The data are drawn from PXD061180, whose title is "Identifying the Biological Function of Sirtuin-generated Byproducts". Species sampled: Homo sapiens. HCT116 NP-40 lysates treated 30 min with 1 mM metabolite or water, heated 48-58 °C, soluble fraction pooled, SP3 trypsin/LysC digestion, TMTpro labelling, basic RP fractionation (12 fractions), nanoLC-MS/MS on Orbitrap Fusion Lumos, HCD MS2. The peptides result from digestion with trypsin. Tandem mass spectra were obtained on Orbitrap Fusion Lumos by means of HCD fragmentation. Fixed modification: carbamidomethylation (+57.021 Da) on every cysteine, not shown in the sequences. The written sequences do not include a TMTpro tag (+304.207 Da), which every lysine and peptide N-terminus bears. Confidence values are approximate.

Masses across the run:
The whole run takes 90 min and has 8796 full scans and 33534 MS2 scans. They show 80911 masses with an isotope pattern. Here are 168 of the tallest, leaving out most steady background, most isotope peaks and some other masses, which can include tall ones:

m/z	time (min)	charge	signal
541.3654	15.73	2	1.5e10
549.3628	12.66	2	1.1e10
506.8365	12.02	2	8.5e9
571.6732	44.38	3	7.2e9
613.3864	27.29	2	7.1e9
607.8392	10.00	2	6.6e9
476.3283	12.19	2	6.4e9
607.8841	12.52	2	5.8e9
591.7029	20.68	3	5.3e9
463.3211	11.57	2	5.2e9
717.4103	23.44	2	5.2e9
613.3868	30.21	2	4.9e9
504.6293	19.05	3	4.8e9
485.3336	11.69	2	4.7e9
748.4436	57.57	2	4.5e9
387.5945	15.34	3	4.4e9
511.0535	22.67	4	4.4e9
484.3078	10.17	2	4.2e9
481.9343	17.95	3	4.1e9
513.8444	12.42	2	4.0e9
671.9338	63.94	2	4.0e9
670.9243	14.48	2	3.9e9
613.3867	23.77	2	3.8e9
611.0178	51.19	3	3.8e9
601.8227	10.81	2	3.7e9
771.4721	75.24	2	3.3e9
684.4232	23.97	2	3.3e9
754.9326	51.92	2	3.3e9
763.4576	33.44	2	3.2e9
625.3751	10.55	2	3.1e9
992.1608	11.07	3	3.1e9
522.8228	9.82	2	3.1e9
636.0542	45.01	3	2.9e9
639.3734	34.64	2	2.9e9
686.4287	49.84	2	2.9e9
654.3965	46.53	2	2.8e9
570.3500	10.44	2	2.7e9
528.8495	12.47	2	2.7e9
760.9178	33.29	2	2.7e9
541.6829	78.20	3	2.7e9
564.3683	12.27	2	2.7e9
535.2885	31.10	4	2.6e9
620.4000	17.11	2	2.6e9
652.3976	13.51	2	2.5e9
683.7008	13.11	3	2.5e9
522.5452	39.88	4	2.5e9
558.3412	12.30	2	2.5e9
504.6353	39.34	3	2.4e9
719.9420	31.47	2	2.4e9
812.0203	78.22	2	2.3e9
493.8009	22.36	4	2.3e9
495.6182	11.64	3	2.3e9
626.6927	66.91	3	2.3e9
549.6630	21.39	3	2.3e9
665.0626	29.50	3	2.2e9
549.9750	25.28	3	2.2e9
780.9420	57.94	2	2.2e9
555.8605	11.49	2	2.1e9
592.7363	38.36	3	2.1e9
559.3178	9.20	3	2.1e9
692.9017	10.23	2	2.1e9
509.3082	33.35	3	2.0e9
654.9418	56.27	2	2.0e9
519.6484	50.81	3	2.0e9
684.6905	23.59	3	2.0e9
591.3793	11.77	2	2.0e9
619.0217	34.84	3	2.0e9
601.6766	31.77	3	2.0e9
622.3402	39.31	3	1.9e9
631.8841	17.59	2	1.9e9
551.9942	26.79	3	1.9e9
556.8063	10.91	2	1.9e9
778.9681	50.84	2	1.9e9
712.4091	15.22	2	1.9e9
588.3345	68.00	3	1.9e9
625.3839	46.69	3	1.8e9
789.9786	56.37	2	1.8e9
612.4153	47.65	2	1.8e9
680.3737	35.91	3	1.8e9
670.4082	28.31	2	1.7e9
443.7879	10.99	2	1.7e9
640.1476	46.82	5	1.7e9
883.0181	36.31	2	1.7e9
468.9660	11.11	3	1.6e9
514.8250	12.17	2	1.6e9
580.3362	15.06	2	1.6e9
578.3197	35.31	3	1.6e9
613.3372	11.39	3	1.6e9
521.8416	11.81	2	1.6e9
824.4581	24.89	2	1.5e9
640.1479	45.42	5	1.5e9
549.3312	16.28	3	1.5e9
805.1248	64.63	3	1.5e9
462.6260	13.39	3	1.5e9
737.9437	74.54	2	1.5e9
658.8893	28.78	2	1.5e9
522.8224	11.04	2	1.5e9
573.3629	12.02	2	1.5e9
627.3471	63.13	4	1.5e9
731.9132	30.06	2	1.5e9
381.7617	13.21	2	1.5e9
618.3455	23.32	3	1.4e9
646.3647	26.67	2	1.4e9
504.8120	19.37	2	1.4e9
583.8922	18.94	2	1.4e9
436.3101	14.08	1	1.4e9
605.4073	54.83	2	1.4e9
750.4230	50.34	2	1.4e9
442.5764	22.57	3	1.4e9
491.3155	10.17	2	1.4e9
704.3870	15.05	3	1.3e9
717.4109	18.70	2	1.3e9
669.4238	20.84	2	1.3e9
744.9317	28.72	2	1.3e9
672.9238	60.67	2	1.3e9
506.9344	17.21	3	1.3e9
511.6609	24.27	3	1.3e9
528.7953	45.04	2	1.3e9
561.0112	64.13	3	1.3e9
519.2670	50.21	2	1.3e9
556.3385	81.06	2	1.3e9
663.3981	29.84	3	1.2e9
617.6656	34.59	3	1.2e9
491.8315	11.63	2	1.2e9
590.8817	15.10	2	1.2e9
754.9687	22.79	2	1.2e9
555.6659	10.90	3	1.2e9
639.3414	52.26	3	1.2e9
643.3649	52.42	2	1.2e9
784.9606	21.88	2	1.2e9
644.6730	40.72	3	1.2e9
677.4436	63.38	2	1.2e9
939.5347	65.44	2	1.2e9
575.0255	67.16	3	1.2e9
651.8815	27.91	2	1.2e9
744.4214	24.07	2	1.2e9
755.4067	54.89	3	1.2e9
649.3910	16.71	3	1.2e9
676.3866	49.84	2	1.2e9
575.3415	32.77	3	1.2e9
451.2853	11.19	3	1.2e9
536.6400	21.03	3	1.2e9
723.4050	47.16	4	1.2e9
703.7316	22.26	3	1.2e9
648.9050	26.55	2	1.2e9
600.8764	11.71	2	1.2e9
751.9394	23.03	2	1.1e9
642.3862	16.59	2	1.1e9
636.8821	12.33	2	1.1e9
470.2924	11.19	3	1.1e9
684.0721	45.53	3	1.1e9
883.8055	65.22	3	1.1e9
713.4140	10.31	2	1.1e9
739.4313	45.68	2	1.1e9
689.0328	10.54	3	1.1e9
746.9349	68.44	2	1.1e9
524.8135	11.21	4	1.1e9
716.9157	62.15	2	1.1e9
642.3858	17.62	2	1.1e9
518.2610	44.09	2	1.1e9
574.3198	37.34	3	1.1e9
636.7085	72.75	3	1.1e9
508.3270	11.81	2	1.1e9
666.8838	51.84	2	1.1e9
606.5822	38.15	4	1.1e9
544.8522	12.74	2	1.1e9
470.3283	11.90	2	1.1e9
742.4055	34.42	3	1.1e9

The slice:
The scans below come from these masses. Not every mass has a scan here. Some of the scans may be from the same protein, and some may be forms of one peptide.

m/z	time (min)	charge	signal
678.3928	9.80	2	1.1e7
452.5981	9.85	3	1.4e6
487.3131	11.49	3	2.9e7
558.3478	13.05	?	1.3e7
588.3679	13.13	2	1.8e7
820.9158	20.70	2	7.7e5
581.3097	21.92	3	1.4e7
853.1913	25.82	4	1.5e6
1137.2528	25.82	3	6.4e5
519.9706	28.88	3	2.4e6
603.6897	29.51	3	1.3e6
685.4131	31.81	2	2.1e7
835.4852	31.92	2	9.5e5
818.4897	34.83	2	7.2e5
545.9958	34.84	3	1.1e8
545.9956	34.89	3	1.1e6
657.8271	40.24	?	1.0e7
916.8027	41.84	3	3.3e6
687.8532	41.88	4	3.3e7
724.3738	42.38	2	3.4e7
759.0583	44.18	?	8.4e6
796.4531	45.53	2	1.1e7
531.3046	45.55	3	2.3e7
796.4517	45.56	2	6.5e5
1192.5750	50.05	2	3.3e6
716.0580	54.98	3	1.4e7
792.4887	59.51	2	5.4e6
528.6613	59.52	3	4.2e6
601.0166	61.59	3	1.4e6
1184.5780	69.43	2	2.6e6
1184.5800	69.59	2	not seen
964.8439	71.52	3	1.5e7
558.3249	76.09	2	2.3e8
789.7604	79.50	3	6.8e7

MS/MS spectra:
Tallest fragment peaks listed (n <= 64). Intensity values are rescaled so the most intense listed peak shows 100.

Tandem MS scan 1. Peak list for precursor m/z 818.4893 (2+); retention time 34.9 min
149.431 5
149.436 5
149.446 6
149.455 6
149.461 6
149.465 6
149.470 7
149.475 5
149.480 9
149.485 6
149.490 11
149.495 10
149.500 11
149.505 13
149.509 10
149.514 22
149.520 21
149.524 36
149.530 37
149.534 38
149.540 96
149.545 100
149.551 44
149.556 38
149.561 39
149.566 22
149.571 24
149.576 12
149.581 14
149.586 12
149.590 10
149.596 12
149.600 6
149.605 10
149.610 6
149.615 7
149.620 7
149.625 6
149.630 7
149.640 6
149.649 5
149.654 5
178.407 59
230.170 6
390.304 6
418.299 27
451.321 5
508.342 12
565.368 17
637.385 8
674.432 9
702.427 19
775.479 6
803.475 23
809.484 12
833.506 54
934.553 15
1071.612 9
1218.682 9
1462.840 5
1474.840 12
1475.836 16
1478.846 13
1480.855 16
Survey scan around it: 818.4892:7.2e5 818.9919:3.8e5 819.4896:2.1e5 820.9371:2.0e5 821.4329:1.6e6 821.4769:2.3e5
Sequences that fit:
1. LFHTPVEGK - confident, 99%
Fragment annotation:
149.431 5 ?
149.436 5 ?
149.446 6 ?
149.455 6 ?
149.461 6 ?
149.465 6 ?
149.470 7 ?
149.475 5 ?
149.480 9 ?
149.485 6 ?
149.490 11 ?
149.495 10 ?
149.500 11 ?
149.505 13 ?
149.509 10 ?
149.514 22 ?
149.520 21 ?
149.524 36 ?
149.530 37 ?
149.534 38 ?
149.540 96 ?
149.545 100 ?
149.551 44 ?
149.556 38 ?
149.561 39 ?
149.566 22 ?
149.571 24 ?
149.576 12 ?
149.581 14 ?
149.586 12 ?
149.590 10 ?
149.596 12 ?
149.600 6 ?
149.605 10 ?
149.610 6 ?
149.615 7 ?
149.620 7 ?
149.625 6 ?
149.630 7 ?
149.640 6 ?
149.649 5 ?
149.654 5 ?
178.407 59 ?
230.170 6 ?
390.304 6 a1
418.299 27 b1
451.321 5 y1
508.342 12 y2
565.368 17 b2
637.385 8 y3
674.432 9 a3
702.427 19 b3
775.479 6 a4
803.475 23 b4
809.484 12 parent-H2O²⁺
833.506 54 y5
934.553 15 y6
1071.612 9 y7
1218.682 9 y8
1462.840 5 ?
1474.840 12 ?
1475.836 16 ?
1478.846 13 ?
1480.855 16 ?

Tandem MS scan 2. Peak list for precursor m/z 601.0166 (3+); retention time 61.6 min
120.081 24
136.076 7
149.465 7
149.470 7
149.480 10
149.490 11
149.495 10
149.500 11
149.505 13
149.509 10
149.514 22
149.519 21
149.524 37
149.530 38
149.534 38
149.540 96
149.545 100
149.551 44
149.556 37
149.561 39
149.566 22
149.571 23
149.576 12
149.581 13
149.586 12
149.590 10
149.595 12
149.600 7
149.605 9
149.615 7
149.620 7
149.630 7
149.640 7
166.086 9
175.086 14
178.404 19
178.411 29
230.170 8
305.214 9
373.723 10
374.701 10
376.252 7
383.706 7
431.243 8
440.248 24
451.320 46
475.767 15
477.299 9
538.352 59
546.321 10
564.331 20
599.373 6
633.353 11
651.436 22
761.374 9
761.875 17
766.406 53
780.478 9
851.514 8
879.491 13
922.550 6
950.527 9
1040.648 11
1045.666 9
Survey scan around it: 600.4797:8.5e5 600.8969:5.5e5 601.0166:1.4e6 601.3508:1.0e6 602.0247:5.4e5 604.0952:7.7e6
Sequences that fit:
1. TASW[+15.9949]LAAELSK - probable, 90%
Fragment annotation:
120.081 24 ?
136.076 7 ?
149.465 7 ?
149.470 7 ?
149.480 10 ?
149.490 11 ?
149.495 10 ?
149.500 11 ?
149.505 13 ?
149.509 10 ?
149.514 22 ?
149.519 21 ?
149.524 37 ?
149.530 38 ?
149.534 38 ?
149.540 96 ?
149.545 100 ?
149.551 44 ?
149.556 37 ?
149.561 39 ?
149.566 22 ?
149.571 23 ?
149.576 12 ?
149.581 13 ?
149.586 12 ?
149.590 10 ?
149.595 12 ?
149.600 7 ?
149.605 9 ?
149.615 7 ?
149.620 7 ?
149.630 7 ?
149.640 7 ?
166.086 9 ?
175.086 14 ?
178.404 19 ?
178.411 29 ?
230.170 8 ?
305.214 9 whole tag
373.723 10 ?
374.701 10 ?
376.252 7 ?
383.706 7 ?
431.243 8 ?
440.248 24 ?
451.320 46 y1
475.767 15 ?
477.299 9 b2
538.352 59 y2
546.321 10 b3-H2O
564.331 20 b3
599.373 6 ?
633.353 11 ?
651.436 22 y3
761.374 9 ?
761.875 17 ?
766.406 53 b4
780.478 9 y4
851.514 8 y5
879.491 13 b5
922.550 6 y6
950.527 9 b6
1040.648 11 ?
1045.666 9 ?

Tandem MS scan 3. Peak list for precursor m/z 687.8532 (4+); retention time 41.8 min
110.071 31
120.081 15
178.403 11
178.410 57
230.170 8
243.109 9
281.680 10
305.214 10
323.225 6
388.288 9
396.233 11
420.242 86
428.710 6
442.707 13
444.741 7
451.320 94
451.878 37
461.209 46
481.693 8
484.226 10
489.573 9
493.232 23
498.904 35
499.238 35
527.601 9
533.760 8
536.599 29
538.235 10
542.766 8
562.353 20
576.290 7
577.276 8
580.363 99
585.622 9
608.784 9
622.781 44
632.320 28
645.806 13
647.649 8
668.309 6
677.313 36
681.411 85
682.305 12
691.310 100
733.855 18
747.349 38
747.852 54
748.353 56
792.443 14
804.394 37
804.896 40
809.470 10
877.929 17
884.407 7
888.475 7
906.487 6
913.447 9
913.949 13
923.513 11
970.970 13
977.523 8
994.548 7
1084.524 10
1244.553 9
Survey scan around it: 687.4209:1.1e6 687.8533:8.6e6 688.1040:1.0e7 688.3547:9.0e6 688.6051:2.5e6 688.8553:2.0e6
Sequences that fit:
1. DPDDHTVCHLLFANQTEK - confident, 99%
Fragment annotation:
110.071 31 imm. H
120.081 15 imm. F
178.403 11 ?
178.410 57 ?
230.170 8 ?
243.109 9 internal NQ
281.680 10 y2-H2O²⁺
305.214 10 whole tag
323.225 6 ?
388.288 9 ?
396.233 11 y4-H2O²⁺
420.242 86 b1
428.710 6 ?
442.707 13 b5²⁺
444.741 7 ?
451.320 94 y1
451.878 37 ?
461.209 46 b9³⁺
481.693 8 ?
484.226 10 b6-H2O²⁺
489.573 9 ?
493.232 23 b6²⁺
498.904 35 b10³⁺
499.238 35 b10³⁺ M+1
527.601 9 ?
533.760 8 b7-H2O²⁺
536.599 29 b11³⁺
538.235 10 ?
542.766 8 b7²⁺
562.353 20 y2-H2O
576.290 7 ?
577.276 8 ?
580.363 99 y2
585.622 9 b12³⁺
608.784 9 ?
622.781 44 b8²⁺
632.320 28 b3
645.806 13 ?
647.649 8 ?
668.309 6 ?
677.313 36 ?
681.411 85 y3
682.305 12 b9-H2O²⁺
691.310 100 b9²⁺
733.855 18 ?
747.349 38 b4
747.852 54 b10²⁺
748.353 56 b10²⁺ M+1
792.443 14 y4-NH3
804.394 37 b11²⁺
804.896 40 b11²⁺ M+1
809.470 10 y4
877.929 17 b12²⁺
884.407 7 b5
888.475 7 ?
906.487 6 y5-NH3
913.447 9 b13²⁺
913.949 13 b13²⁺ M+1
923.513 11 y5
970.970 13 ?
977.523 8 y6-NH3
994.548 7 y6
1084.524 10 b7
1244.553 9 b8

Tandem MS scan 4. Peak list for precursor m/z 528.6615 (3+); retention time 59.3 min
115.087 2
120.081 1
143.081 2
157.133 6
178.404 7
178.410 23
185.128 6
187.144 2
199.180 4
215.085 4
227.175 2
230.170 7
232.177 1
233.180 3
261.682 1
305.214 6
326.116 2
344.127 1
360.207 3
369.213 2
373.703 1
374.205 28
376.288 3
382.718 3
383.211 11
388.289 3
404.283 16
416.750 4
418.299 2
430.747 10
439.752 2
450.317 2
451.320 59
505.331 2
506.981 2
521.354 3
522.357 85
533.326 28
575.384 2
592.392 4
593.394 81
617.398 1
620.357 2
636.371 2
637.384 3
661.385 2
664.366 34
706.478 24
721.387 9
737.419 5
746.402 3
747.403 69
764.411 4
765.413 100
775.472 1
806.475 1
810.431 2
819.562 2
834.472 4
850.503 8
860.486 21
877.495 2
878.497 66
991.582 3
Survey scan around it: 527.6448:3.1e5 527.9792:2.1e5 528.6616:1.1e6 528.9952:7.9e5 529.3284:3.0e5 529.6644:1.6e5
Sequences that fit:
1. VEMTIIAAK - confident, 99%
Fragment annotation:
115.087 2 internal AA-CO
120.081 1 ?
143.081 2 internal AA
157.133 6 internal IA-CO
178.404 7 ?
178.410 23 ?
185.128 6 internal IA
187.144 2 ?
199.180 4 internal II-CO
215.085 4 ?
227.175 2 internal II
230.170 7 ?
232.177 1 ?
233.180 3 ?
261.682 1 y2²⁺
305.214 6 whole tag
326.116 2 ?
344.127 1 ?
360.207 3 ?
369.213 2 ?
373.703 1 ?
374.205 28 ?
376.288 3 a1
382.718 3 ?
383.211 11 ?
388.289 3 ?
404.283 16 b1
416.750 4 ?
418.299 2 ?
430.747 10 ?
439.752 2 ?
450.317 2 ?
451.320 59 y1
505.331 2 a2
506.981 2 ?
521.354 3 ?
522.357 85 y2
533.326 28 b2
575.384 2 y3-H2O
592.392 4 ?
593.394 81 y3
617.398 1 ?
620.357 2 ?
636.371 2 a3
637.384 3 ?
661.385 2 ?
664.366 34 b3
706.478 24 y4
721.387 9 ?
737.419 5 a4
746.402 3 ?
747.403 69 b4-H2O
764.411 4 ?
765.413 100 b4
775.472 1 ?
806.475 1 ?
810.431 2 ?
819.562 2 y5
834.472 4 ?
850.503 8 a5
860.486 21 b5-H2O
877.495 2 ?
878.497 66 b5
991.582 3 b6

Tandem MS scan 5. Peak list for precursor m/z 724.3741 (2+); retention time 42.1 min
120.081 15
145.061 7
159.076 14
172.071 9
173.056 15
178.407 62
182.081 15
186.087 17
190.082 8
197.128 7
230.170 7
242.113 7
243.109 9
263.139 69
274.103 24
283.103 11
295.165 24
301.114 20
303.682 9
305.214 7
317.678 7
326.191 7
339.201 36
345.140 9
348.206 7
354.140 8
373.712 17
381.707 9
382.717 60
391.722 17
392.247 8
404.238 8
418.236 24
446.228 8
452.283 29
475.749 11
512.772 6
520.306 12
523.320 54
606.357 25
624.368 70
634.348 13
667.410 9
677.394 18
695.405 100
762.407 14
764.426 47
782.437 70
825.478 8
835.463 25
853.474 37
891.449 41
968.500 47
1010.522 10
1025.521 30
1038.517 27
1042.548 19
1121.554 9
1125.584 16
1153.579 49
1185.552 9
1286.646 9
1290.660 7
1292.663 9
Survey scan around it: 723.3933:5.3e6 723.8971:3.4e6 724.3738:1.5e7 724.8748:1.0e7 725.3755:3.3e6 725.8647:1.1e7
Sequences that fit:
1. FATASADGQIY - confident, 99%
Fragment annotation:
120.081 15 imm. F
145.061 7 internal DG-CO
159.076 14 internal AS
172.071 9 ?
173.056 15 internal DG
178.407 62 ?
182.081 15 y1
186.087 17 internal GQ
190.082 8 ?
197.128 7 ?
230.170 7 ?
242.113 7 ?
243.109 9 ?
263.139 69 ?
274.103 24 internal SAD
283.103 11 ?
295.165 24 y2
301.114 20 internal DGQ
303.682 9 ?
305.214 7 whole tag
317.678 7 ?
326.191 7 ?
339.201 36 ?
345.140 9 internal ASAD
348.206 7 ?
354.140 8 ?
373.712 17 ?
381.707 9 ?
382.717 60 ?
391.722 17 ?
392.247 8 ?
404.238 8 ?
418.236 24 ?
446.228 8 ?
452.283 29 b1
475.749 11 ?
512.772 6 ?
520.306 12 ?
523.320 54 b2
606.357 25 b3-H2O
624.368 70 b3
634.348 13 ?
667.410 9 a4
677.394 18 b4-H2O
695.405 100 b4
762.407 14 ?
764.426 47 b5-H2O
782.437 70 b5
825.478 8 a6
835.463 25 b6-H2O
853.474 37 b6
891.449 41 ?
968.500 47 b7
1010.522 10 ?
1025.521 30 b8
1038.517 27 ?
1042.548 19 ?
1121.554 9 ?
1125.584 16 a9
1153.579 49 b9
1185.552 9 ?
1286.646 9 ?
1290.660 7 ?
1292.663 9 ?

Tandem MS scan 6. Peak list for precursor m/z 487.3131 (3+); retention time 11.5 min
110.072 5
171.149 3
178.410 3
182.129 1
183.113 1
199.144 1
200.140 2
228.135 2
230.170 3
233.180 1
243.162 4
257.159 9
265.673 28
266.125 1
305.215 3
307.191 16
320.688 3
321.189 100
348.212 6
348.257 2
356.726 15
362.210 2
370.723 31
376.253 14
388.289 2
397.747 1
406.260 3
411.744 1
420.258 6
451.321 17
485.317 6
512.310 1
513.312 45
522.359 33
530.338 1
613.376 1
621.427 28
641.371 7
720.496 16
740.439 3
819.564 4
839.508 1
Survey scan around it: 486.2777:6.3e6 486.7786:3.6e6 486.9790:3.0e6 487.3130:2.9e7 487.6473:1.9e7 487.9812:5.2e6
Sequences that fit:
1. AHQVVVAK - confident, 99%
Fragment annotation:
110.072 5 imm. H
171.149 3 internal VV-CO
178.410 3 ?
182.129 1 ?
183.113 1 ?
199.144 1 internal VV
200.140 2 internal QV-CO
228.135 2 internal QV
230.170 3 ?
233.180 1 ?
243.162 4 ?
257.159 9 b2²⁺
265.673 28 ?
266.125 1 internal HQ
305.215 3 whole tag
307.191 16 ?
320.688 3 ?
321.189 100 b3²⁺
348.212 6 ?
348.257 2 a1
356.726 15 ?
362.210 2 b4-NH3²⁺
370.723 31 b4²⁺
376.253 14 b1
388.289 2 ?
397.747 1 ?
406.260 3 ?
411.744 1 b5-NH3²⁺
420.258 6 b5²⁺
451.321 17 y1
485.317 6 a2
512.310 1 ?
513.312 45 b2
522.359 33 y2
530.338 1 ?
613.376 1 a3
621.427 28 y3
641.371 7 b3
720.496 16 y4
740.439 3 b4
819.564 4 y5
839.508 1 b5

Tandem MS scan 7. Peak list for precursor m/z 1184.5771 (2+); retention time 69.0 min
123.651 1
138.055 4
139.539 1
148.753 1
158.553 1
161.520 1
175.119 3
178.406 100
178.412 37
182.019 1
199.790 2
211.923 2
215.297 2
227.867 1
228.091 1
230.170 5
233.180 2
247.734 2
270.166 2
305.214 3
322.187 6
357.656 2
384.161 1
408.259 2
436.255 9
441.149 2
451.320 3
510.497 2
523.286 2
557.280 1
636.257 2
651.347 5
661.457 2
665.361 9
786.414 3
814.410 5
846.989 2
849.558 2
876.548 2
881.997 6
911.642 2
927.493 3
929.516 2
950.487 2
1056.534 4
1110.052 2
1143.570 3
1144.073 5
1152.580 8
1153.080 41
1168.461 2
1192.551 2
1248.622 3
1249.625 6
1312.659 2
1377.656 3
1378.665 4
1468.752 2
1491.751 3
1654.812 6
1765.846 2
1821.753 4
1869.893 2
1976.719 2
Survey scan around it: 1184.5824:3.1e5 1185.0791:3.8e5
Sequences that fit:
1. MSQYLESM[+15.9949]QIGDTIEFR - confident, 99%
Fragment annotation:
123.651 1 ?
138.055 4 ?
139.539 1 ?
148.753 1 ?
158.553 1 ?
161.520 1 ?
175.119 3 y1
178.406 100 ?
178.412 37 ?
182.019 1 ?
199.790 2 ?
211.923 2 ?
215.297 2 ?
227.867 1 ?
228.091 1 ?
230.170 5 ?
233.180 2 ?
247.734 2 ?
270.166 2 ?
305.214 3 whole tag
322.187 6 y2
357.656 2 ?
384.161 1 ?
408.259 2 a1
436.255 9 b1
441.149 2 ?
451.320 3 ?
510.497 2 ?
523.286 2 b2
557.280 1 ?
636.257 2 ?
651.347 5 b3
661.457 2 ?
665.361 9 y5
786.414 3 a4
814.410 5 b4
846.989 2 ?
849.558 2 ?
876.548 2 ?
881.997 6 ?
911.642 2 ?
927.493 3 b5
929.516 2 ?
950.487 2 y8
1056.534 4 b6
1110.052 2 ?
1143.570 3 b7
1144.073 5 ?
1152.580 8 parent-CH4SO²⁺
1153.080 41 ?
1168.461 2 ?
1192.551 2 ?
1248.622 3 y11-CH4SO
1249.625 6 ?
1312.659 2 ?
1377.656 3 y12-CH4SO
1378.665 4 y12-CH4SO M+1
1468.752 2 ?
1491.751 3 ?
1654.812 6 ?
1765.846 2 ?
1821.753 4 ?
1869.893 2 ?
1976.719 2 ?

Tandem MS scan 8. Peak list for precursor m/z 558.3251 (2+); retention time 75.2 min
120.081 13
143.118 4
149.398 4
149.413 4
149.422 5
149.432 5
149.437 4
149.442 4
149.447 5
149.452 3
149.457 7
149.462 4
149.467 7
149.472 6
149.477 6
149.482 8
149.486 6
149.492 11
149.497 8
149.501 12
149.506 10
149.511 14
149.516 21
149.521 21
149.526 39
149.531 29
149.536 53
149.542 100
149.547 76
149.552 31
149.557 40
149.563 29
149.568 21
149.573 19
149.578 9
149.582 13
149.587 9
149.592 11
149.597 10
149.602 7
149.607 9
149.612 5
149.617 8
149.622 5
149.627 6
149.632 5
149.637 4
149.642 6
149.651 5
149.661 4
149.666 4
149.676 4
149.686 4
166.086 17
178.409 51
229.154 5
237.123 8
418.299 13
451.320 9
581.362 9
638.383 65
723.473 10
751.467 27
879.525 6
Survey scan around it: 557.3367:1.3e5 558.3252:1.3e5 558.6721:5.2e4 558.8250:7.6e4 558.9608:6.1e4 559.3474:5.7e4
Sequences that fit:
1. LYGIQAF - confident, 98%
Fragment annotation:
120.081 13 imm. F
143.118 4 ?
149.398 4 ?
149.413 4 ?
149.422 5 ?
149.432 5 ?
149.437 4 ?
149.442 4 ?
149.447 5 ?
149.452 3 ?
149.457 7 ?
149.462 4 ?
149.467 7 ?
149.472 6 ?
149.477 6 ?
149.482 8 ?
149.486 6 ?
149.492 11 ?
149.497 8 ?
149.501 12 ?
149.506 10 ?
149.511 14 ?
149.516 21 ?
149.521 21 ?
149.526 39 ?
149.531 29 ?
149.536 53 ?
149.542 100 ?
149.547 76 ?
149.552 31 ?
149.557 40 ?
149.563 29 ?
149.568 21 ?
149.573 19 ?
149.578 9 ?
149.582 13 ?
149.587 9 ?
149.592 11 ?
149.597 10 ?
149.602 7 ?
149.607 9 ?
149.612 5 ?
149.617 8 ?
149.622 5 ?
149.627 6 ?
149.632 5 ?
149.637 4 ?
149.642 6 ?
149.651 5 ?
149.661 4 ?
149.666 4 ?
149.676 4 ?
149.686 4 ?
166.086 17 y1
178.409 51 ?
229.154 5 ?
237.123 8 y2
418.299 13 b1
451.320 9 ?
581.362 9 b2
638.383 65 b3
723.473 10 a4
751.467 27 b4
879.525 6 b5

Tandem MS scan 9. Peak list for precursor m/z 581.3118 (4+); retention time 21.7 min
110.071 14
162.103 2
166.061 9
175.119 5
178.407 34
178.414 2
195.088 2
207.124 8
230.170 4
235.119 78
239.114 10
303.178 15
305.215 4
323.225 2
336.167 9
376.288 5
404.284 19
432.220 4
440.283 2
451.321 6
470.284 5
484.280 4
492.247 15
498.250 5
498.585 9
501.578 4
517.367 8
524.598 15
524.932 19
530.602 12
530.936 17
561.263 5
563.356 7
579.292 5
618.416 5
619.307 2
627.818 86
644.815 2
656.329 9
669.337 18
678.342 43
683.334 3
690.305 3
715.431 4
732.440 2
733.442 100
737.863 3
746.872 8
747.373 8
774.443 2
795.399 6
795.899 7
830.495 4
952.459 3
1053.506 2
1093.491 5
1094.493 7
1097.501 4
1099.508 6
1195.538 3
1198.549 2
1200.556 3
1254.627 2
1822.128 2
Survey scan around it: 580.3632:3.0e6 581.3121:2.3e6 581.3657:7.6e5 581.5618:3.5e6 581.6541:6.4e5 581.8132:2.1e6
Sequences that fit: no confident match

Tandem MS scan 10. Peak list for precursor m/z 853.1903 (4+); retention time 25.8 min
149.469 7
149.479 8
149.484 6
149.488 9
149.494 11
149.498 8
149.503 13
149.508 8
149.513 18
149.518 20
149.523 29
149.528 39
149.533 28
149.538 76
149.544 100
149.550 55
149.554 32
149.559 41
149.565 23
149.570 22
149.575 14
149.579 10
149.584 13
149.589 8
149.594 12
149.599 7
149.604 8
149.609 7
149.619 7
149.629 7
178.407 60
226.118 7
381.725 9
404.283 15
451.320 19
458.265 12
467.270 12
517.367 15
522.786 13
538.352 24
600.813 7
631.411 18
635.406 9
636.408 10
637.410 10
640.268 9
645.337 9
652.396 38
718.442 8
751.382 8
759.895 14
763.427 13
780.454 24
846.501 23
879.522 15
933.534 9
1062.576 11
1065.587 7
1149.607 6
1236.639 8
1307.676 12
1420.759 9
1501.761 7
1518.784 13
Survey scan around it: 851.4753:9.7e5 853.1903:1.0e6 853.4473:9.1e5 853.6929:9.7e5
Sequences that fit:
1. VLNSQSESSALTNQQPQNNGEVQNSK - confident, 99%
Fragment annotation:
149.469 7 ?
149.479 8 ?
149.484 6 ?
149.488 9 ?
149.494 11 ?
149.498 8 ?
149.503 13 ?
149.508 8 ?
149.513 18 ?
149.518 20 ?
149.523 29 ?
149.528 39 ?
149.533 28 ?
149.538 76 ?
149.544 100 ?
149.550 55 ?
149.554 32 ?
149.559 41 ?
149.565 23 ?
149.570 22 ?
149.575 14 ?
149.579 10 ?
149.584 13 ?
149.589 8 ?
149.594 12 ?
149.599 7 ?
149.604 8 ?
149.609 7 ?
149.619 7 ?
149.629 7 ?
178.407 60 ?
226.118 7 ?
381.725 9 y4-H2O²⁺
404.283 15 b1
451.320 19 y1
458.265 12 ?
467.270 12 ?
517.367 15 b2
522.786 13 ?
538.352 24 y2
600.813 7 ?
631.411 18 b3
635.406 9 ?
636.408 10 ?
637.410 10 ?
640.268 9 internal PQNNGE
645.337 9 ?
652.396 38 y3
718.442 8 b4
751.382 8 y11-NH3²⁺
759.895 14 y11²⁺
763.427 13 y4-NH3
780.454 24 y4
846.501 23 b5
879.522 15 y5
933.534 9 b6
1062.576 11 b7
1065.587 7 y7
1149.607 6 b8
1236.639 8 b9
1307.676 12 b10
1420.759 9 b11
1501.761 7 y11-NH3
1518.784 13 y11

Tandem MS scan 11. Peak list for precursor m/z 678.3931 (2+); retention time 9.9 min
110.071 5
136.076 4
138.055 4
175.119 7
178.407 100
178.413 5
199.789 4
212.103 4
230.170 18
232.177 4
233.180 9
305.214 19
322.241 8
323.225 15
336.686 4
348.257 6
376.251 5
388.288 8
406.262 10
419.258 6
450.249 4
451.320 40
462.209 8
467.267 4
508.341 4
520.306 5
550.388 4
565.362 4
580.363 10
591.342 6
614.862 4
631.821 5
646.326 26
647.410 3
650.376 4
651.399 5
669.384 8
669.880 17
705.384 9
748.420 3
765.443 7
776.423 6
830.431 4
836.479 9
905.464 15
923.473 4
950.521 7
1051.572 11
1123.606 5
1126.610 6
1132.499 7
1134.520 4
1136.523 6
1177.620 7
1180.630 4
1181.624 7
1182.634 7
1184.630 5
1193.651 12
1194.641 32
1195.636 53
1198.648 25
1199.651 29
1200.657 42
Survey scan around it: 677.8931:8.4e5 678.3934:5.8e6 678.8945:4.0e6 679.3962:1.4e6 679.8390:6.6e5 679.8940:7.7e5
Sequences that fit:
1. TNANAEK - confident, 99%
Fragment annotation:
110.071 5 ?
136.076 4 ?
138.055 4 ?
175.119 7 ?
178.407 100 ?
178.413 5 ?
199.789 4 ?
212.103 4 ?
230.170 18 ?
232.177 4 ?
233.180 9 ?
305.214 19 whole tag
322.241 8 ?
323.225 15 ?
336.686 4 ?
348.257 6 ?
376.251 5 ?
388.288 8 ?
406.262 10 b1
419.258 6 ?
450.249 4 ?
451.320 40 y1
462.209 8 ?
467.267 4 ?
508.341 4 ?
520.306 5 b2
550.388 4 ?
565.362 4 ?
580.363 10 y2
591.342 6 b3
614.862 4 ?
631.821 5 ?
646.326 26 ?
647.410 3 ?
650.376 4 ?
651.399 5 y3
669.384 8 parent-H2O²⁺
669.880 17 parent-NH3²⁺
705.384 9 b4
748.420 3 y4-NH3
765.443 7 y4
776.423 6 b5
830.431 4 ?
836.479 9 y5
905.464 15 b6
923.473 4 ?
950.521 7 y6
1051.572 11 ?
1123.606 5 ?
1126.610 6 ?
1132.499 7 ?
1134.520 4 ?
1136.523 6 ?
1177.620 7 ?
1180.630 4 ?
1181.624 7 ?
1182.634 7 ?
1184.630 5 ?
1193.651 12 ?
1194.641 32 ?
1195.636 53 ?
1198.648 25 ?
1199.651 29 ?
1200.657 42 ?

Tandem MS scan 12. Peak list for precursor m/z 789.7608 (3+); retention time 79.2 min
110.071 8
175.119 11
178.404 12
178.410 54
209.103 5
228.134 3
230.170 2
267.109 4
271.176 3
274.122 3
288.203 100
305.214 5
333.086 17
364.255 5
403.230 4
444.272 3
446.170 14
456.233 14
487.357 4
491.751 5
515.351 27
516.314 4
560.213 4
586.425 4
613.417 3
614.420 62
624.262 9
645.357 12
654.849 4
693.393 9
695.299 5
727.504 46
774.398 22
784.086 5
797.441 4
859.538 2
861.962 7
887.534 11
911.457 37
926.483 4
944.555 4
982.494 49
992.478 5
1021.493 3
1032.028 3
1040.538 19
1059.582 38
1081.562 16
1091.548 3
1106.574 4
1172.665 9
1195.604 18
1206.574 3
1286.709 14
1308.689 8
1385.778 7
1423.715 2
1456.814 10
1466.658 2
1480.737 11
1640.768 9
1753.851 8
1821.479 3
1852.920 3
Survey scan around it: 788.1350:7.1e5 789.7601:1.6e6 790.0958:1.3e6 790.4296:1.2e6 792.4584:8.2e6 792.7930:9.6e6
Sequences that fit:
1. PLVLCGDLNVAHEEIDLR - confident, 99%
Fragment annotation:
110.071 8 imm. H
175.119 11 y1
178.404 12 ?
178.410 54 ?
209.103 5 internal AH
228.134 3 internal LN
230.170 2 ?
267.109 4 internal HE
271.176 3 y2-NH3
274.122 3 internal LC
288.203 100 y2
305.214 5 whole tag
333.086 17 internal CGD
364.255 5 ?
403.230 4 y3
444.272 3 ?
446.170 14 internal LCGD
456.233 14 y7²⁺
487.357 4 a2
491.751 5 y8²⁺
515.351 27 b2
516.314 4 y4
560.213 4 ?
586.425 4 a3
613.417 3 ?
614.420 62 b3
624.262 9 ?
645.357 12 y5
654.849 4 y11²⁺
693.393 9 ?
695.299 5 ?
727.504 46 b4
774.398 22 y6
784.086 5 parent-NH3³⁺
797.441 4 b12²⁺
859.538 2 a5
861.962 7 b13²⁺
887.534 11 b5
911.457 37 y7
926.483 4 b14²⁺
944.555 4 b6
982.494 49 y8
992.478 5 ?
1021.493 3 ?
1032.028 3 b16-NH3²⁺
1040.538 19 b16²⁺
1059.582 38 b7
1081.562 16 y9
1091.548 3 ?
1106.574 4 ?
1172.665 9 b8
1195.604 18 y10
1206.574 3 ?
1286.709 14 b9
1308.689 8 y11
1385.778 7 b10
1423.715 2 y12
1456.814 10 b11
1466.658 2 ?
1480.737 11 y13
1640.768 9 y14
1753.851 8 y15
1821.479 3 ?
1852.920 3 y16

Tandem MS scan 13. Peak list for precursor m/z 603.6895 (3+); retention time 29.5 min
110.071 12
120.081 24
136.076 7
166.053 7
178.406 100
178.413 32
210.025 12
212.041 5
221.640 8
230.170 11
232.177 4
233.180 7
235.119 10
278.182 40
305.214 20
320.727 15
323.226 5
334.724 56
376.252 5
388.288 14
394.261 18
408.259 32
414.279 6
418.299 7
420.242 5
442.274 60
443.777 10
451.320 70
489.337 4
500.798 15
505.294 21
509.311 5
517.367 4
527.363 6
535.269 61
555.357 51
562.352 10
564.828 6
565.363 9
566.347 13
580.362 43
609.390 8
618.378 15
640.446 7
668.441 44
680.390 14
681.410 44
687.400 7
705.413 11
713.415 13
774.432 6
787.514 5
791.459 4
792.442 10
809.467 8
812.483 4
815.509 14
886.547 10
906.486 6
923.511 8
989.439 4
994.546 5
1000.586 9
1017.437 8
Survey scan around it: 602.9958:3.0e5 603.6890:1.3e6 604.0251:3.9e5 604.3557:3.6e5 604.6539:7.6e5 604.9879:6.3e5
Compared with scan 3, the neutral mass is about 939.34 Da lighter. The peaks in common include scan 3's y1, y2, y3, y4, y5 and y6. Shifted by that mass, divided by the ion's charge: scan 3's b9²⁺ to 221.640 (b1²⁺ here), b10²⁺ to 278.182 (b2²⁺ here), b11²⁺ to 334.724 (b3²⁺ here), b12²⁺ to 408.259 (b4²⁺ here), b13²⁺ to 443.777 (b5²⁺ here).
Sequences that fit:
1. HLLFANQTEK - confident, 99%
Fragment annotation:
110.071 12 imm. H
120.081 24 imm. F
136.076 7 ?
166.053 7 ?
178.406 100 ?
178.413 32 ?
210.025 12 ?
212.041 5 ?
221.640 8 b1²⁺
230.170 11 ?
232.177 4 ?
233.180 7 ?
235.119 10 ?
278.182 40 b2²⁺
305.214 20 whole tag
320.727 15 ?
323.226 5 ?
334.724 56 b3²⁺
376.252 5 ?
388.288 14 ?
394.261 18 ?
408.259 32 b4²⁺
414.279 6 a1
418.299 7 ?
420.242 5 ?
442.274 60 b1
443.777 10 b5²⁺
451.320 70 y1
489.337 4 ?
500.798 15 b6²⁺
505.294 21 ?
509.311 5 ?
517.367 4 ?
527.363 6 a2
535.269 61 ?
555.357 51 b2
562.352 10 y2-H2O
564.828 6 b7²⁺
565.363 9 ?
566.347 13 ?
580.362 43 y2
609.390 8 ?
618.378 15 ?
640.446 7 a3
668.441 44 b3
680.390 14 ?
681.410 44 y3
687.400 7 ?
705.413 11 ?
713.415 13 ?
774.432 6 ?
787.514 5 a4
791.459 4 y4-H2O
792.442 10 y4-NH3
809.467 8 y4
812.483 4 ?
815.509 14 b4
886.547 10 b5
906.486 6 y5-NH3
923.511 8 y5
989.439 4 ?
994.546 5 y6
1000.586 9 b6
1017.437 8 ?

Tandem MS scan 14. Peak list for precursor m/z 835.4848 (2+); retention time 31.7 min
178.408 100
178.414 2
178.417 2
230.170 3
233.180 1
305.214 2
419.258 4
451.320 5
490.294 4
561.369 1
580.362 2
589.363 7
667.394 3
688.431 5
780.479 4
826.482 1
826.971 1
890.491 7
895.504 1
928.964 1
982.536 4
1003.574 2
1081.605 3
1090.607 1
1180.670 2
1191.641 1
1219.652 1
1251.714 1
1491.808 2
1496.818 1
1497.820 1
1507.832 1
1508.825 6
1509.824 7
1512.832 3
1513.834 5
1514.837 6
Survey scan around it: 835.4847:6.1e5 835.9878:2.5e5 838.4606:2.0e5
Sequences that fit:
1. NAVVSDLSEK - confident, 99%
Fragment annotation:
178.408 100 ?
178.414 2 ?
178.417 2 ?
230.170 3 ?
233.180 1 ?
305.214 2 whole tag
419.258 4 b1
451.320 5 y1
490.294 4 b2
561.369 1 a3
580.362 2 y2
589.363 7 b3
667.394 3 y3
688.431 5 b4
780.479 4 y4
826.482 1 parent-H2O²⁺
826.971 1 parent-NH3²⁺
890.491 7 b6
895.504 1 y5
928.964 1 ?
982.536 4 y6
1003.574 2 b7
1081.605 3 y7
1090.607 1 b8
1180.670 2 y8
1191.641 1 ?
1219.652 1 b9
1251.714 1 y9
1491.808 2 ?
1496.818 1 ?
1497.820 1 ?
1507.832 1 ?
1508.825 6 ?
1509.824 7 ?
1512.832 3 ?
1513.834 5 ?
1514.837 6 ?

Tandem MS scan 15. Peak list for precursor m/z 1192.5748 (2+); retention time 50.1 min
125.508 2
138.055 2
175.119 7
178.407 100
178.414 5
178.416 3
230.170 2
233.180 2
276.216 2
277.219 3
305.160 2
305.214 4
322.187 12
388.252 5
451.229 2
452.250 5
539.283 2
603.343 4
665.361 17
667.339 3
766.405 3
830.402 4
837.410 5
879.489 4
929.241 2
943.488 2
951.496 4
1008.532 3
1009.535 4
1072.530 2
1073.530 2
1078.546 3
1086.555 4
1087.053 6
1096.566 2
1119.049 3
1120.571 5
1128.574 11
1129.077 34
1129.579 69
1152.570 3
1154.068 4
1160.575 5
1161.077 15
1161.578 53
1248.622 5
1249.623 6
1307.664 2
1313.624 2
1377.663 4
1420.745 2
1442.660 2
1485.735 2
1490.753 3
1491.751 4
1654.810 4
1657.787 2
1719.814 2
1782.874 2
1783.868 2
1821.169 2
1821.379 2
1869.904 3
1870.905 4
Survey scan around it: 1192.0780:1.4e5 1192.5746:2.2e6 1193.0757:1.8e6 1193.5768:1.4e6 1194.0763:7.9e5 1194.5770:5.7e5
Relative to scan 7, the neutral mass is about 16.00 Da heavier. The peaks in common include that scan's y1, y2 and y5. Shifted by that mass: scan 7's b1 to 452.250, b2 to 539.283, b3 to 667.339, b4 to 830.402, b5 to 943.488.
Sequences that fit:
1. M[+15.9949]SQYLESM[+15.9949]QIGDTIEFR - probable, 90%
Fragment annotation:
125.508 2 ?
138.055 2 ?
175.119 7 y1
178.407 100 ?
178.414 5 ?
178.416 3 ?
230.170 2 ?
233.180 2 ?
276.216 2 ?
277.219 3 ?
305.160 2 y2-NH3
305.214 4 whole tag
322.187 12 y2
388.252 5 ?
451.229 2 y3
452.250 5 b1
539.283 2 b2
603.343 4 b3-CH4SO
665.361 17 y5
667.339 3 b3
766.405 3 b4-CH4SO
830.402 4 b4
837.410 5 y7
879.489 4 b5-CH4SO
929.241 2 ?
943.488 2 b5
951.496 4 ?
1008.532 3 b6-CH4SO
1009.535 4 b6-CH4SO M+1
1072.530 2 b6
1073.530 2 b6 M+1
1078.546 3 y9
1086.555 4 ?
1087.053 6 ?
1096.566 2 ?
1119.049 3 ?
1120.571 5 ?
1128.574 11 ?
1129.077 34 ?
1129.579 69 ?
1152.570 3 ?
1154.068 4 ?
1160.575 5 parent-CH4SO²⁺
1161.077 15 ?
1161.578 53 ?
1248.622 5 y11-CH4SO
1249.623 6 y11-CH4SO M+1
1307.664 2 ?
1313.624 2 ?
1377.663 4 y12-CH4SO
1420.745 2 ?
1442.660 2 ?
1485.735 2 ?
1490.753 3 y13-CH4SO
1491.751 4 y13-CH4SO M+1
1654.810 4 ?
1657.787 2 ?
1719.814 2 ?
1782.874 2 ?
1783.868 2 ?
1821.169 2 ?
1821.379 2 ?
1869.904 3 ?
1870.905 4 ?

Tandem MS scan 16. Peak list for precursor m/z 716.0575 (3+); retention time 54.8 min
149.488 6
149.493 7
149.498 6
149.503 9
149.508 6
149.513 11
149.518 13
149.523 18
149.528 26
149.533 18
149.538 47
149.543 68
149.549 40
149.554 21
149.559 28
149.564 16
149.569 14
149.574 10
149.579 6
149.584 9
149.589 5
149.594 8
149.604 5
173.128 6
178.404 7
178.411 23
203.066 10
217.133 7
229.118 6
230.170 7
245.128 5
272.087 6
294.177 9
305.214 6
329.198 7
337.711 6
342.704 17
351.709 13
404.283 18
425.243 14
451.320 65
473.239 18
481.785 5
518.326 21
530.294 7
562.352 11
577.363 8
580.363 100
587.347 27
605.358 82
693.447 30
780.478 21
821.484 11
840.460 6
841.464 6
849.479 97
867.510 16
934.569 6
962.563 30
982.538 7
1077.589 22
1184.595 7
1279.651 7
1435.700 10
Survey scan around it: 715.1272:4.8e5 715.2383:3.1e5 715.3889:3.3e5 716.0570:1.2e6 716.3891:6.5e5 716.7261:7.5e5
Sequences that fit:
1. VNSPFLDSDSSLEK - confident, 99%
Fragment annotation:
149.488 6 ?
149.493 7 ?
149.498 6 ?
149.503 9 ?
149.508 6 ?
149.513 11 ?
149.518 13 ?
149.523 18 ?
149.528 26 ?
149.533 18 ?
149.538 47 ?
149.543 68 ?
149.549 40 ?
149.554 21 ?
149.559 28 ?
149.564 16 ?
149.569 14 ?
149.574 10 ?
149.579 6 ?
149.584 9 ?
149.589 5 ?
149.594 8 ?
149.604 5 ?
173.128 6 ?
178.404 7 ?
178.411 23 ?
203.066 10 internal DS
217.133 7 internal PF-CO
229.118 6 internal LD
230.170 7 ?
245.128 5 internal PF
272.087 6 ?
294.177 9 ?
305.214 6 whole tag
329.198 7 ?
337.711 6 ?
342.704 17 ?
351.709 13 ?
404.283 18 b1
425.243 14 ?
451.320 65 y1
473.239 18 internal PFLD
481.785 5 ?
518.326 21 b2
530.294 7 ?
562.352 11 y2-H2O
577.363 8 a3
580.363 100 y2
587.347 27 b3-H2O
605.358 82 b3
693.447 30 y3
780.478 21 y4
821.484 11 a5
840.460 6 ?
841.464 6 ?
849.479 97 b5
867.510 16 y5
934.569 6 a6
962.563 30 b6
982.538 7 y6
1077.589 22 b7
1184.595 7 y8
1279.651 7 b9
1435.700 10 b11-H2O

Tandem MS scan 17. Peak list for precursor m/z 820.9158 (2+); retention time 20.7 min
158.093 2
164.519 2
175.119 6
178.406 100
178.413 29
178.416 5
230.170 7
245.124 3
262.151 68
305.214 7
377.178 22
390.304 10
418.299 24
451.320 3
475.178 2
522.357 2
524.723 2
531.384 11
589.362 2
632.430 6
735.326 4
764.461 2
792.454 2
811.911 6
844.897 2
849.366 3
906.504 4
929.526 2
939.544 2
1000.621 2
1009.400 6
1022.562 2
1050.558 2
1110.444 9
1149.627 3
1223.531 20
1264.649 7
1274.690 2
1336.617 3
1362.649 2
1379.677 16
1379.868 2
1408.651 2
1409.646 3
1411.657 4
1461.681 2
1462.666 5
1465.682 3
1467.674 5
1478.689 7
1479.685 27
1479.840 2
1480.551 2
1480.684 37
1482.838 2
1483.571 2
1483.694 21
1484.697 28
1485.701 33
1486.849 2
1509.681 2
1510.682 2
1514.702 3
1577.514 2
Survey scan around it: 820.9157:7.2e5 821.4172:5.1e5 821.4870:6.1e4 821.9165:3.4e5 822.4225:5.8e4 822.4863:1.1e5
Sequences that fit:
1. ILTCNGSVDDSR - confident, 99%
Fragment annotation:
158.093 2 y1-NH3
164.519 2 ?
175.119 6 y1
178.406 100 ?
178.413 29 ?
178.416 5 ?
230.170 7 ?
245.124 3 y2-NH3
262.151 68 y2
305.214 7 whole tag
377.178 22 y3
390.304 10 a1
418.299 24 b1
451.320 3 ?
475.178 2 y4-NH3
522.357 2 ?
524.723 2 ?
531.384 11 b2
589.362 2 ?
632.430 6 b3
735.326 4 y7
764.461 2 a4
792.454 2 b4
811.911 6 parent-H2O²⁺
844.897 2 ?
849.366 3 y8
906.504 4 b5
929.526 2 ?
939.544 2 ?
1000.621 2 ?
1009.400 6 y9
1022.562 2 a7
1050.558 2 b7
1110.444 9 y10
1149.627 3 b8
1223.531 20 y11
1264.649 7 b9
1274.690 2 ?
1336.617 3 ?
1362.649 2 b10-NH3
1379.677 16 b10
1379.868 2 ?
1408.651 2 ?
1409.646 3 ?
1411.657 4 ?
1461.681 2 ?
1462.666 5 ?
1465.682 3 ?
1467.674 5 ?
1478.689 7 ?
1479.685 27 ?
1479.840 2 ?
1480.551 2 ?
1480.684 37 ?
1482.838 2 ?
1483.571 2 ?
1483.694 21 ?
1484.697 28 ?
1485.701 33 ?
1486.849 2 ?
1509.681 2 ?
1510.682 2 ?
1514.702 3 ?
1577.514 2 ?

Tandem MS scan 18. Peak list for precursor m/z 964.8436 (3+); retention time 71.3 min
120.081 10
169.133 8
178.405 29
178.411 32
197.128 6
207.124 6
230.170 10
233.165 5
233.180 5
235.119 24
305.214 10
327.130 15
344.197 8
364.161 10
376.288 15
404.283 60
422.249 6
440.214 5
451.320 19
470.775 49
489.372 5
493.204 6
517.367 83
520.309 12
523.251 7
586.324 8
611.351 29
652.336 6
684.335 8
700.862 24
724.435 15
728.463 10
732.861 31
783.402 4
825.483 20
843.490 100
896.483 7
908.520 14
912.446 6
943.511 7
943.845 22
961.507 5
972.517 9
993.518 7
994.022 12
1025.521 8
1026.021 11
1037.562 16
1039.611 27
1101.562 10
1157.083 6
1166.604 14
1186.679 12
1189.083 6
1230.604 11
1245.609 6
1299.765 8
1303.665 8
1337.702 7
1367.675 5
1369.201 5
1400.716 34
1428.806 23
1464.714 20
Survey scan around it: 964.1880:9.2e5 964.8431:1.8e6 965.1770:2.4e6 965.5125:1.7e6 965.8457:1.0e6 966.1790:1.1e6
Sequences that fit:
1. VLPNDPVFLEPHEEM[+15.9949]TLCK - confident, 99%
Fragment annotation:
120.081 10 imm. F
169.133 8 internal PV-CO
178.405 29 ?
178.411 32 ?
197.128 6 internal PV
207.124 6 internal PH-CO
230.170 10 ?
233.165 5 ?
233.180 5 ?
235.119 24 internal PH
305.214 10 whole tag
327.130 15 internal PND
344.197 8 internal PVF
364.161 10 internal EPH
376.288 15 a1
404.283 60 b1
422.249 6 ?
440.214 5 internal LPND
451.320 19 y1
470.775 49 ?
489.372 5 a2
493.204 6 internal EPHE
517.367 83 b2
520.309 12 ?
523.251 7 internal PNDPV
586.324 8 internal PVFLE
611.351 29 y2
652.336 6 y8-CH4SO²⁺
684.335 8 y8²⁺
700.862 24 y9-CH4SO²⁺
724.435 15 y3
728.463 10 b4
732.861 31 y9²⁺
783.402 4 ?
825.483 20 y4
843.490 100 b5
896.483 7 b13²⁺
908.520 14 y5-CH4SO
912.446 6 ?
943.511 7 parent-CH4SO³⁺
943.845 22 parent-CH4SO³⁺ M+1
961.507 5 ?
972.517 9 y5
993.518 7 y14-CH4SO²⁺
994.022 12 y14-CH4SO²⁺ M+1
1025.521 8 y14²⁺
1026.021 11 y14²⁺ M+1
1037.562 16 y6-CH4SO
1039.611 27 b7
1101.562 10 y6
1157.083 6 ?
1166.604 14 y7-CH4SO
1186.679 12 b8
1189.083 6 ?
1230.604 11 y7
1245.609 6 ?
1299.765 8 b9
1303.665 8 y8-CH4SO
1337.702 7 ?
1367.675 5 ?
1369.201 5 ?
1400.716 34 y9-CH4SO
1428.806 23 b10
1464.714 20 y9

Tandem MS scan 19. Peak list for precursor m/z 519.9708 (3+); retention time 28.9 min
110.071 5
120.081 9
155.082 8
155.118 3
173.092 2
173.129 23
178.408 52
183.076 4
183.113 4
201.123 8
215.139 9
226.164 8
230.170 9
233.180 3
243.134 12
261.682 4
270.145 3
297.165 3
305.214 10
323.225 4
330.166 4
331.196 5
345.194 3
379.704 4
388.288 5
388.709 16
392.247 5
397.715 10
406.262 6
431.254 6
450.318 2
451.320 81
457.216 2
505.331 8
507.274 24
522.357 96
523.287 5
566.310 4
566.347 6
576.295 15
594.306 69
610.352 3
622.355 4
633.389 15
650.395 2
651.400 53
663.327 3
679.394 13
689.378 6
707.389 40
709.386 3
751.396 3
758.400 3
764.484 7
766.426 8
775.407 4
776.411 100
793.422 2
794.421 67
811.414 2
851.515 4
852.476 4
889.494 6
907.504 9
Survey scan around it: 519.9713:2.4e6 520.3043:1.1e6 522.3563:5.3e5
Sequences that fit:
1. SDSLSLEAK - confident, 99%
Fragment annotation:
110.071 5 ?
120.081 9 ?
155.082 8 ?
155.118 3 ?
173.092 2 ?
173.129 23 internal SL-CO
178.408 52 ?
183.076 4 ?
183.113 4 internal SL-H2O
201.123 8 internal SL
215.139 9 internal LE-CO
226.164 8 y1²⁺
230.170 9 ?
233.180 3 ?
243.134 12 internal LE
261.682 4 y2²⁺
270.145 3 ?
297.165 3 ?
305.214 10 whole tag
323.225 4 ?
330.166 4 internal SLE
331.196 5 ?
345.194 3 ?
379.704 4 ?
388.288 5 ?
388.709 16 ?
392.247 5 b1
397.715 10 ?
406.262 6 ?
431.254 6 ?
450.318 2 ?
451.320 81 y1
457.216 2 ?
505.331 8 y2-NH3
507.274 24 b2
522.357 96 y2
523.287 5 ?
566.310 4 a3
566.347 6 ?
576.295 15 b3-H2O
594.306 69 b3
610.352 3 ?
622.355 4 ?
633.389 15 y3-H2O
650.395 2 ?
651.400 53 y3
663.327 3 ?
679.394 13 a4
689.378 6 b4-H2O
707.389 40 b4
709.386 3 ?
751.396 3 ?
758.400 3 ?
764.484 7 y4
766.426 8 a5
775.407 4 ?
776.411 100 b5-H2O
793.422 2 ?
794.421 67 b5
811.414 2 ?
851.515 4 y5
852.476 4 ?
889.494 6 b6-H2O
907.504 9 b6

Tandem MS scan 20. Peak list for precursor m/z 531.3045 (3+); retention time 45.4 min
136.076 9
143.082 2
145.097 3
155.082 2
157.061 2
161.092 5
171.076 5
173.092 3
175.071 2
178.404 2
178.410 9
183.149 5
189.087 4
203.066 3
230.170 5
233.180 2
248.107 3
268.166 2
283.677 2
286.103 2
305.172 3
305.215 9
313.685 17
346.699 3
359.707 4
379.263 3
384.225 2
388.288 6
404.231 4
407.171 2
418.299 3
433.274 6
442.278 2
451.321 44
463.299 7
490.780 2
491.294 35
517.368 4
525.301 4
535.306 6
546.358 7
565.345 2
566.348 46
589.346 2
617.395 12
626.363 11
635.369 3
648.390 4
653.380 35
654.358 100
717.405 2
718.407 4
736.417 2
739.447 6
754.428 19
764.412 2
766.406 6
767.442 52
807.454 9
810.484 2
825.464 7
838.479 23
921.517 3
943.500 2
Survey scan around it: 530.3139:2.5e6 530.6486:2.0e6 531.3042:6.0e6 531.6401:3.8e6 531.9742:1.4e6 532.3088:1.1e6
Sequences that fit:
1. WYLATSDK - confident, 99%
Fragment annotation:
136.076 9 imm. Y
143.082 2 ?
145.097 3 internal AT-CO
155.082 2 internal AT-H2O
157.061 2 ?
161.092 5 internal TS-CO
171.076 5 internal TS-H2O
173.092 3 internal AT
175.071 2 internal SD-CO
178.404 2 ?
178.410 9 ?
183.149 5 ?
189.087 4 internal TS
203.066 3 internal SD
230.170 5 ?
233.180 2 ?
248.107 3 ?
268.166 2 ?
283.677 2 y2²⁺
286.103 2 ?
305.172 3 ?
305.215 9 whole tag
313.685 17 ?
346.699 3 ?
359.707 4 ?
379.263 3 ?
384.225 2 ?
388.288 6 ?
404.231 4 y5-H2O²⁺
407.171 2 ?
418.299 3 ?
433.274 6 ?
442.278 2 ?
451.321 44 y1
463.299 7 a1
490.780 2 ?
491.294 35 b1
517.368 4 ?
525.301 4 parent-H2O³⁺
535.306 6 ?
546.358 7 ?
565.345 2 ?
566.348 46 y2
589.346 2 ?
617.395 12 ?
626.363 11 a2
635.369 3 y3-H2O
648.390 4 ?
653.380 35 y3
654.358 100 b2
717.405 2 ?
718.407 4 ?
736.417 2 y4-H2O
739.447 6 a3
754.428 19 y4
764.412 2 ?
766.406 6 ?
767.442 52 b3
807.454 9 y5-H2O
810.484 2 a4
825.464 7 y5
838.479 23 b4
921.517 3 b5-H2O
943.500 2 ?
Probable second peptide in the scan: TEIPEQFGPIR [z=3] - y4 442.278, b2 535.306, y5 589.346, b3 648.390, y6 717.405, y8 943.500

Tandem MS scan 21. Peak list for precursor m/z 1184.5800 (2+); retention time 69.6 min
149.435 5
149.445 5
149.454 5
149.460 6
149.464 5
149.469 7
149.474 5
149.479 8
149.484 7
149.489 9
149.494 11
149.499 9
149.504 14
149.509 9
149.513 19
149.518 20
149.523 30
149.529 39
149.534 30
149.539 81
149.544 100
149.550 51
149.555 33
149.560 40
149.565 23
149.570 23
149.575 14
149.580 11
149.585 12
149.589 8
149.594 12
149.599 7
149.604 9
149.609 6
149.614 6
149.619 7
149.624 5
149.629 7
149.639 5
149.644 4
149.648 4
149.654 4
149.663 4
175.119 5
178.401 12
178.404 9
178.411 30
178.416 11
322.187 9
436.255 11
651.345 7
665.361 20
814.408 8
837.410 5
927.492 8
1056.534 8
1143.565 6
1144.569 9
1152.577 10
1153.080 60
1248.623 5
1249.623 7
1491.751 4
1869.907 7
Same precursor as scan 7. Recurring here: scan 7's b3, b4, b5, b6, b7, y1, y2 and y5.
Sequences that fit:
1. MSQYLESM[+15.9949]QIGDTIEFR - probable, 90%
Fragment annotation:
149.435 5 ?
149.445 5 ?
149.454 5 ?
149.460 6 ?
149.464 5 ?
149.469 7 ?
149.474 5 ?
149.479 8 ?
149.484 7 ?
149.489 9 ?
149.494 11 ?
149.499 9 ?
149.504 14 ?
149.509 9 ?
149.513 19 ?
149.518 20 ?
149.523 30 ?
149.529 39 ?
149.534 30 ?
149.539 81 ?
149.544 100 ?
149.550 51 ?
149.555 33 ?
149.560 40 ?
149.565 23 ?
149.570 23 ?
149.575 14 ?
149.580 11 ?
149.585 12 ?
149.589 8 ?
149.594 12 ?
149.599 7 ?
149.604 9 ?
149.609 6 ?
149.614 6 ?
149.619 7 ?
149.624 5 ?
149.629 7 ?
149.639 5 ?
149.644 4 ?
149.648 4 ?
149.654 4 ?
149.663 4 ?
175.119 5 y1
178.401 12 ?
178.404 9 ?
178.411 30 ?
178.416 11 ?
322.187 9 y2
436.255 11 b1
651.345 7 b3
665.361 20 y5
814.408 8 b4
837.410 5 y7
927.492 8 b5
1056.534 8 b6
1143.565 6 b7
1144.569 9 ?
1152.577 10 parent-CH4SO²⁺
1153.080 60 ?
1248.623 5 y11-CH4SO
1249.623 7 y11-CH4SO M+1
1491.751 4 ?
1869.907 7 ?

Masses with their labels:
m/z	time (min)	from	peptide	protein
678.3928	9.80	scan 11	TNANAEK	DDX19B
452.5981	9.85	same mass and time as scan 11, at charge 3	TNANAEK	DDX19B
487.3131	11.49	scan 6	AHQVVVAK	WDR1
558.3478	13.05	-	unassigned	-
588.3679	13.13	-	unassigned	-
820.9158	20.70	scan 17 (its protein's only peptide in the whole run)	ILTCNGSVDDSR	MKLN1 (rests on one peptide)
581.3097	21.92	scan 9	unassigned	-
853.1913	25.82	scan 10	VLNSQSESSALTNQQPQNNGEVQNSK	TNRC6A
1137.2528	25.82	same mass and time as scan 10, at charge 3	VLNSQSESSALTNQQPQNNGEVQNSK	TNRC6A
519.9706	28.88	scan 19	SDSLSLEAK	CRYBG3
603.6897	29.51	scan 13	HLLFANQTEK	CYB5R3
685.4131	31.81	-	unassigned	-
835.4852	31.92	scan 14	NAVVSDLSEK	TNRC6A
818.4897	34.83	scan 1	LFHTPVEGK	GRPEL1
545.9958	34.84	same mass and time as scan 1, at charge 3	LFHTPVEGK	GRPEL1
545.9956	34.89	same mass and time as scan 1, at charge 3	LFHTPVEGK	GRPEL1
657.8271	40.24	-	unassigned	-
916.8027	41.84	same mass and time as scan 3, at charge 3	DPDDHTVCHLLFANQTEK	CYB5R3
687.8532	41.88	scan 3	DPDDHTVCHLLFANQTEK	CYB5R3
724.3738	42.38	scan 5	FATASADGQIY	WDR1
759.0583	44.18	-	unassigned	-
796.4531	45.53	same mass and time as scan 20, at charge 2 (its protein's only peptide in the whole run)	WYLATSDK	AP1S1 (rests on one peptide)
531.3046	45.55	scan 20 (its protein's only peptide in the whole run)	WYLATSDK	AP1S1 (rests on one peptide)
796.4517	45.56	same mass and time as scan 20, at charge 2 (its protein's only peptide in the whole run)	WYLATSDK	AP1S1 (rests on one peptide)
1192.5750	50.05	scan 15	M[+15.9949]SQYLESM[+15.9949]QIGDTIEFR	CYB5R3
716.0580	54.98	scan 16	VNSPFLDSDSSLEK	CRYBG3
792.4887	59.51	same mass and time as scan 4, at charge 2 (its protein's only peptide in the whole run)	VEMTIIAAK	POLR3F (rests on one peptide)
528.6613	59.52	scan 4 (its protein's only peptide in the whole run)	VEMTIIAAK	POLR3F (rests on one peptide)
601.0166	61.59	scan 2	TASW[+15.9949]LAAELSK	DDX19B (or a close relative)
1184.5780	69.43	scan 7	MSQYLESM[+15.9949]QIGDTIEFR	CYB5R3
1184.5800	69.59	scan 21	MSQYLESM[+15.9949]QIGDTIEFR	CYB5R3
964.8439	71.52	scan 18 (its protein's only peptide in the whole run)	VLPNDPVFLEPHEEM[+15.9949]TLCK	CCNH (rests on one peptide)
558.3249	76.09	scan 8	LYGIQAF	GRPEL1
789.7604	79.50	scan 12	PLVLCGDLNVAHEEIDLR	APEX1

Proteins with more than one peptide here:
- Scans 1 and 8: 2 peptides of GrpE protein homolog 1, mitochondrial (GRPEL1, Q9HAV7). These scans cover residues 101-107 and 178-186 of its 217 residues.
- Scans 2 and 11: 2 peptides of ATP-dependent RNA helicase DDX19B (DDX19B, Q9UMR2). These scans cover residues 41-47 and 345-355 of its 479 residues. 1 of the peptides could also come from a close relative.
- Scans 3, 7, 13, 15 and 21: 3 peptides of NADH-cytochrome b5 reductase 3 (CYB5R3, P00387). These scans cover residues 127-143 and 197-214 of its 301 residues.
- Scans 5 and 6: 2 peptides of WD repeat-containing protein 1 (WDR1, O75083). These scans cover residues 58-65 and 204-214 of its 606 residues.
- Scans 10 and 14: 2 peptides of Trinucleotide repeat-containing gene 6A protein (TNRC6A, Q8NDV7). These scans cover residues 168-193 and 227-236 of its 1962 residues.
- Scans 16 and 19: 2 peptides of Very large A-kinase anchor protein (CRYBG3, Q68DQ2). These scans cover residues 800-808 and 1005-1018 of its 2970 residues.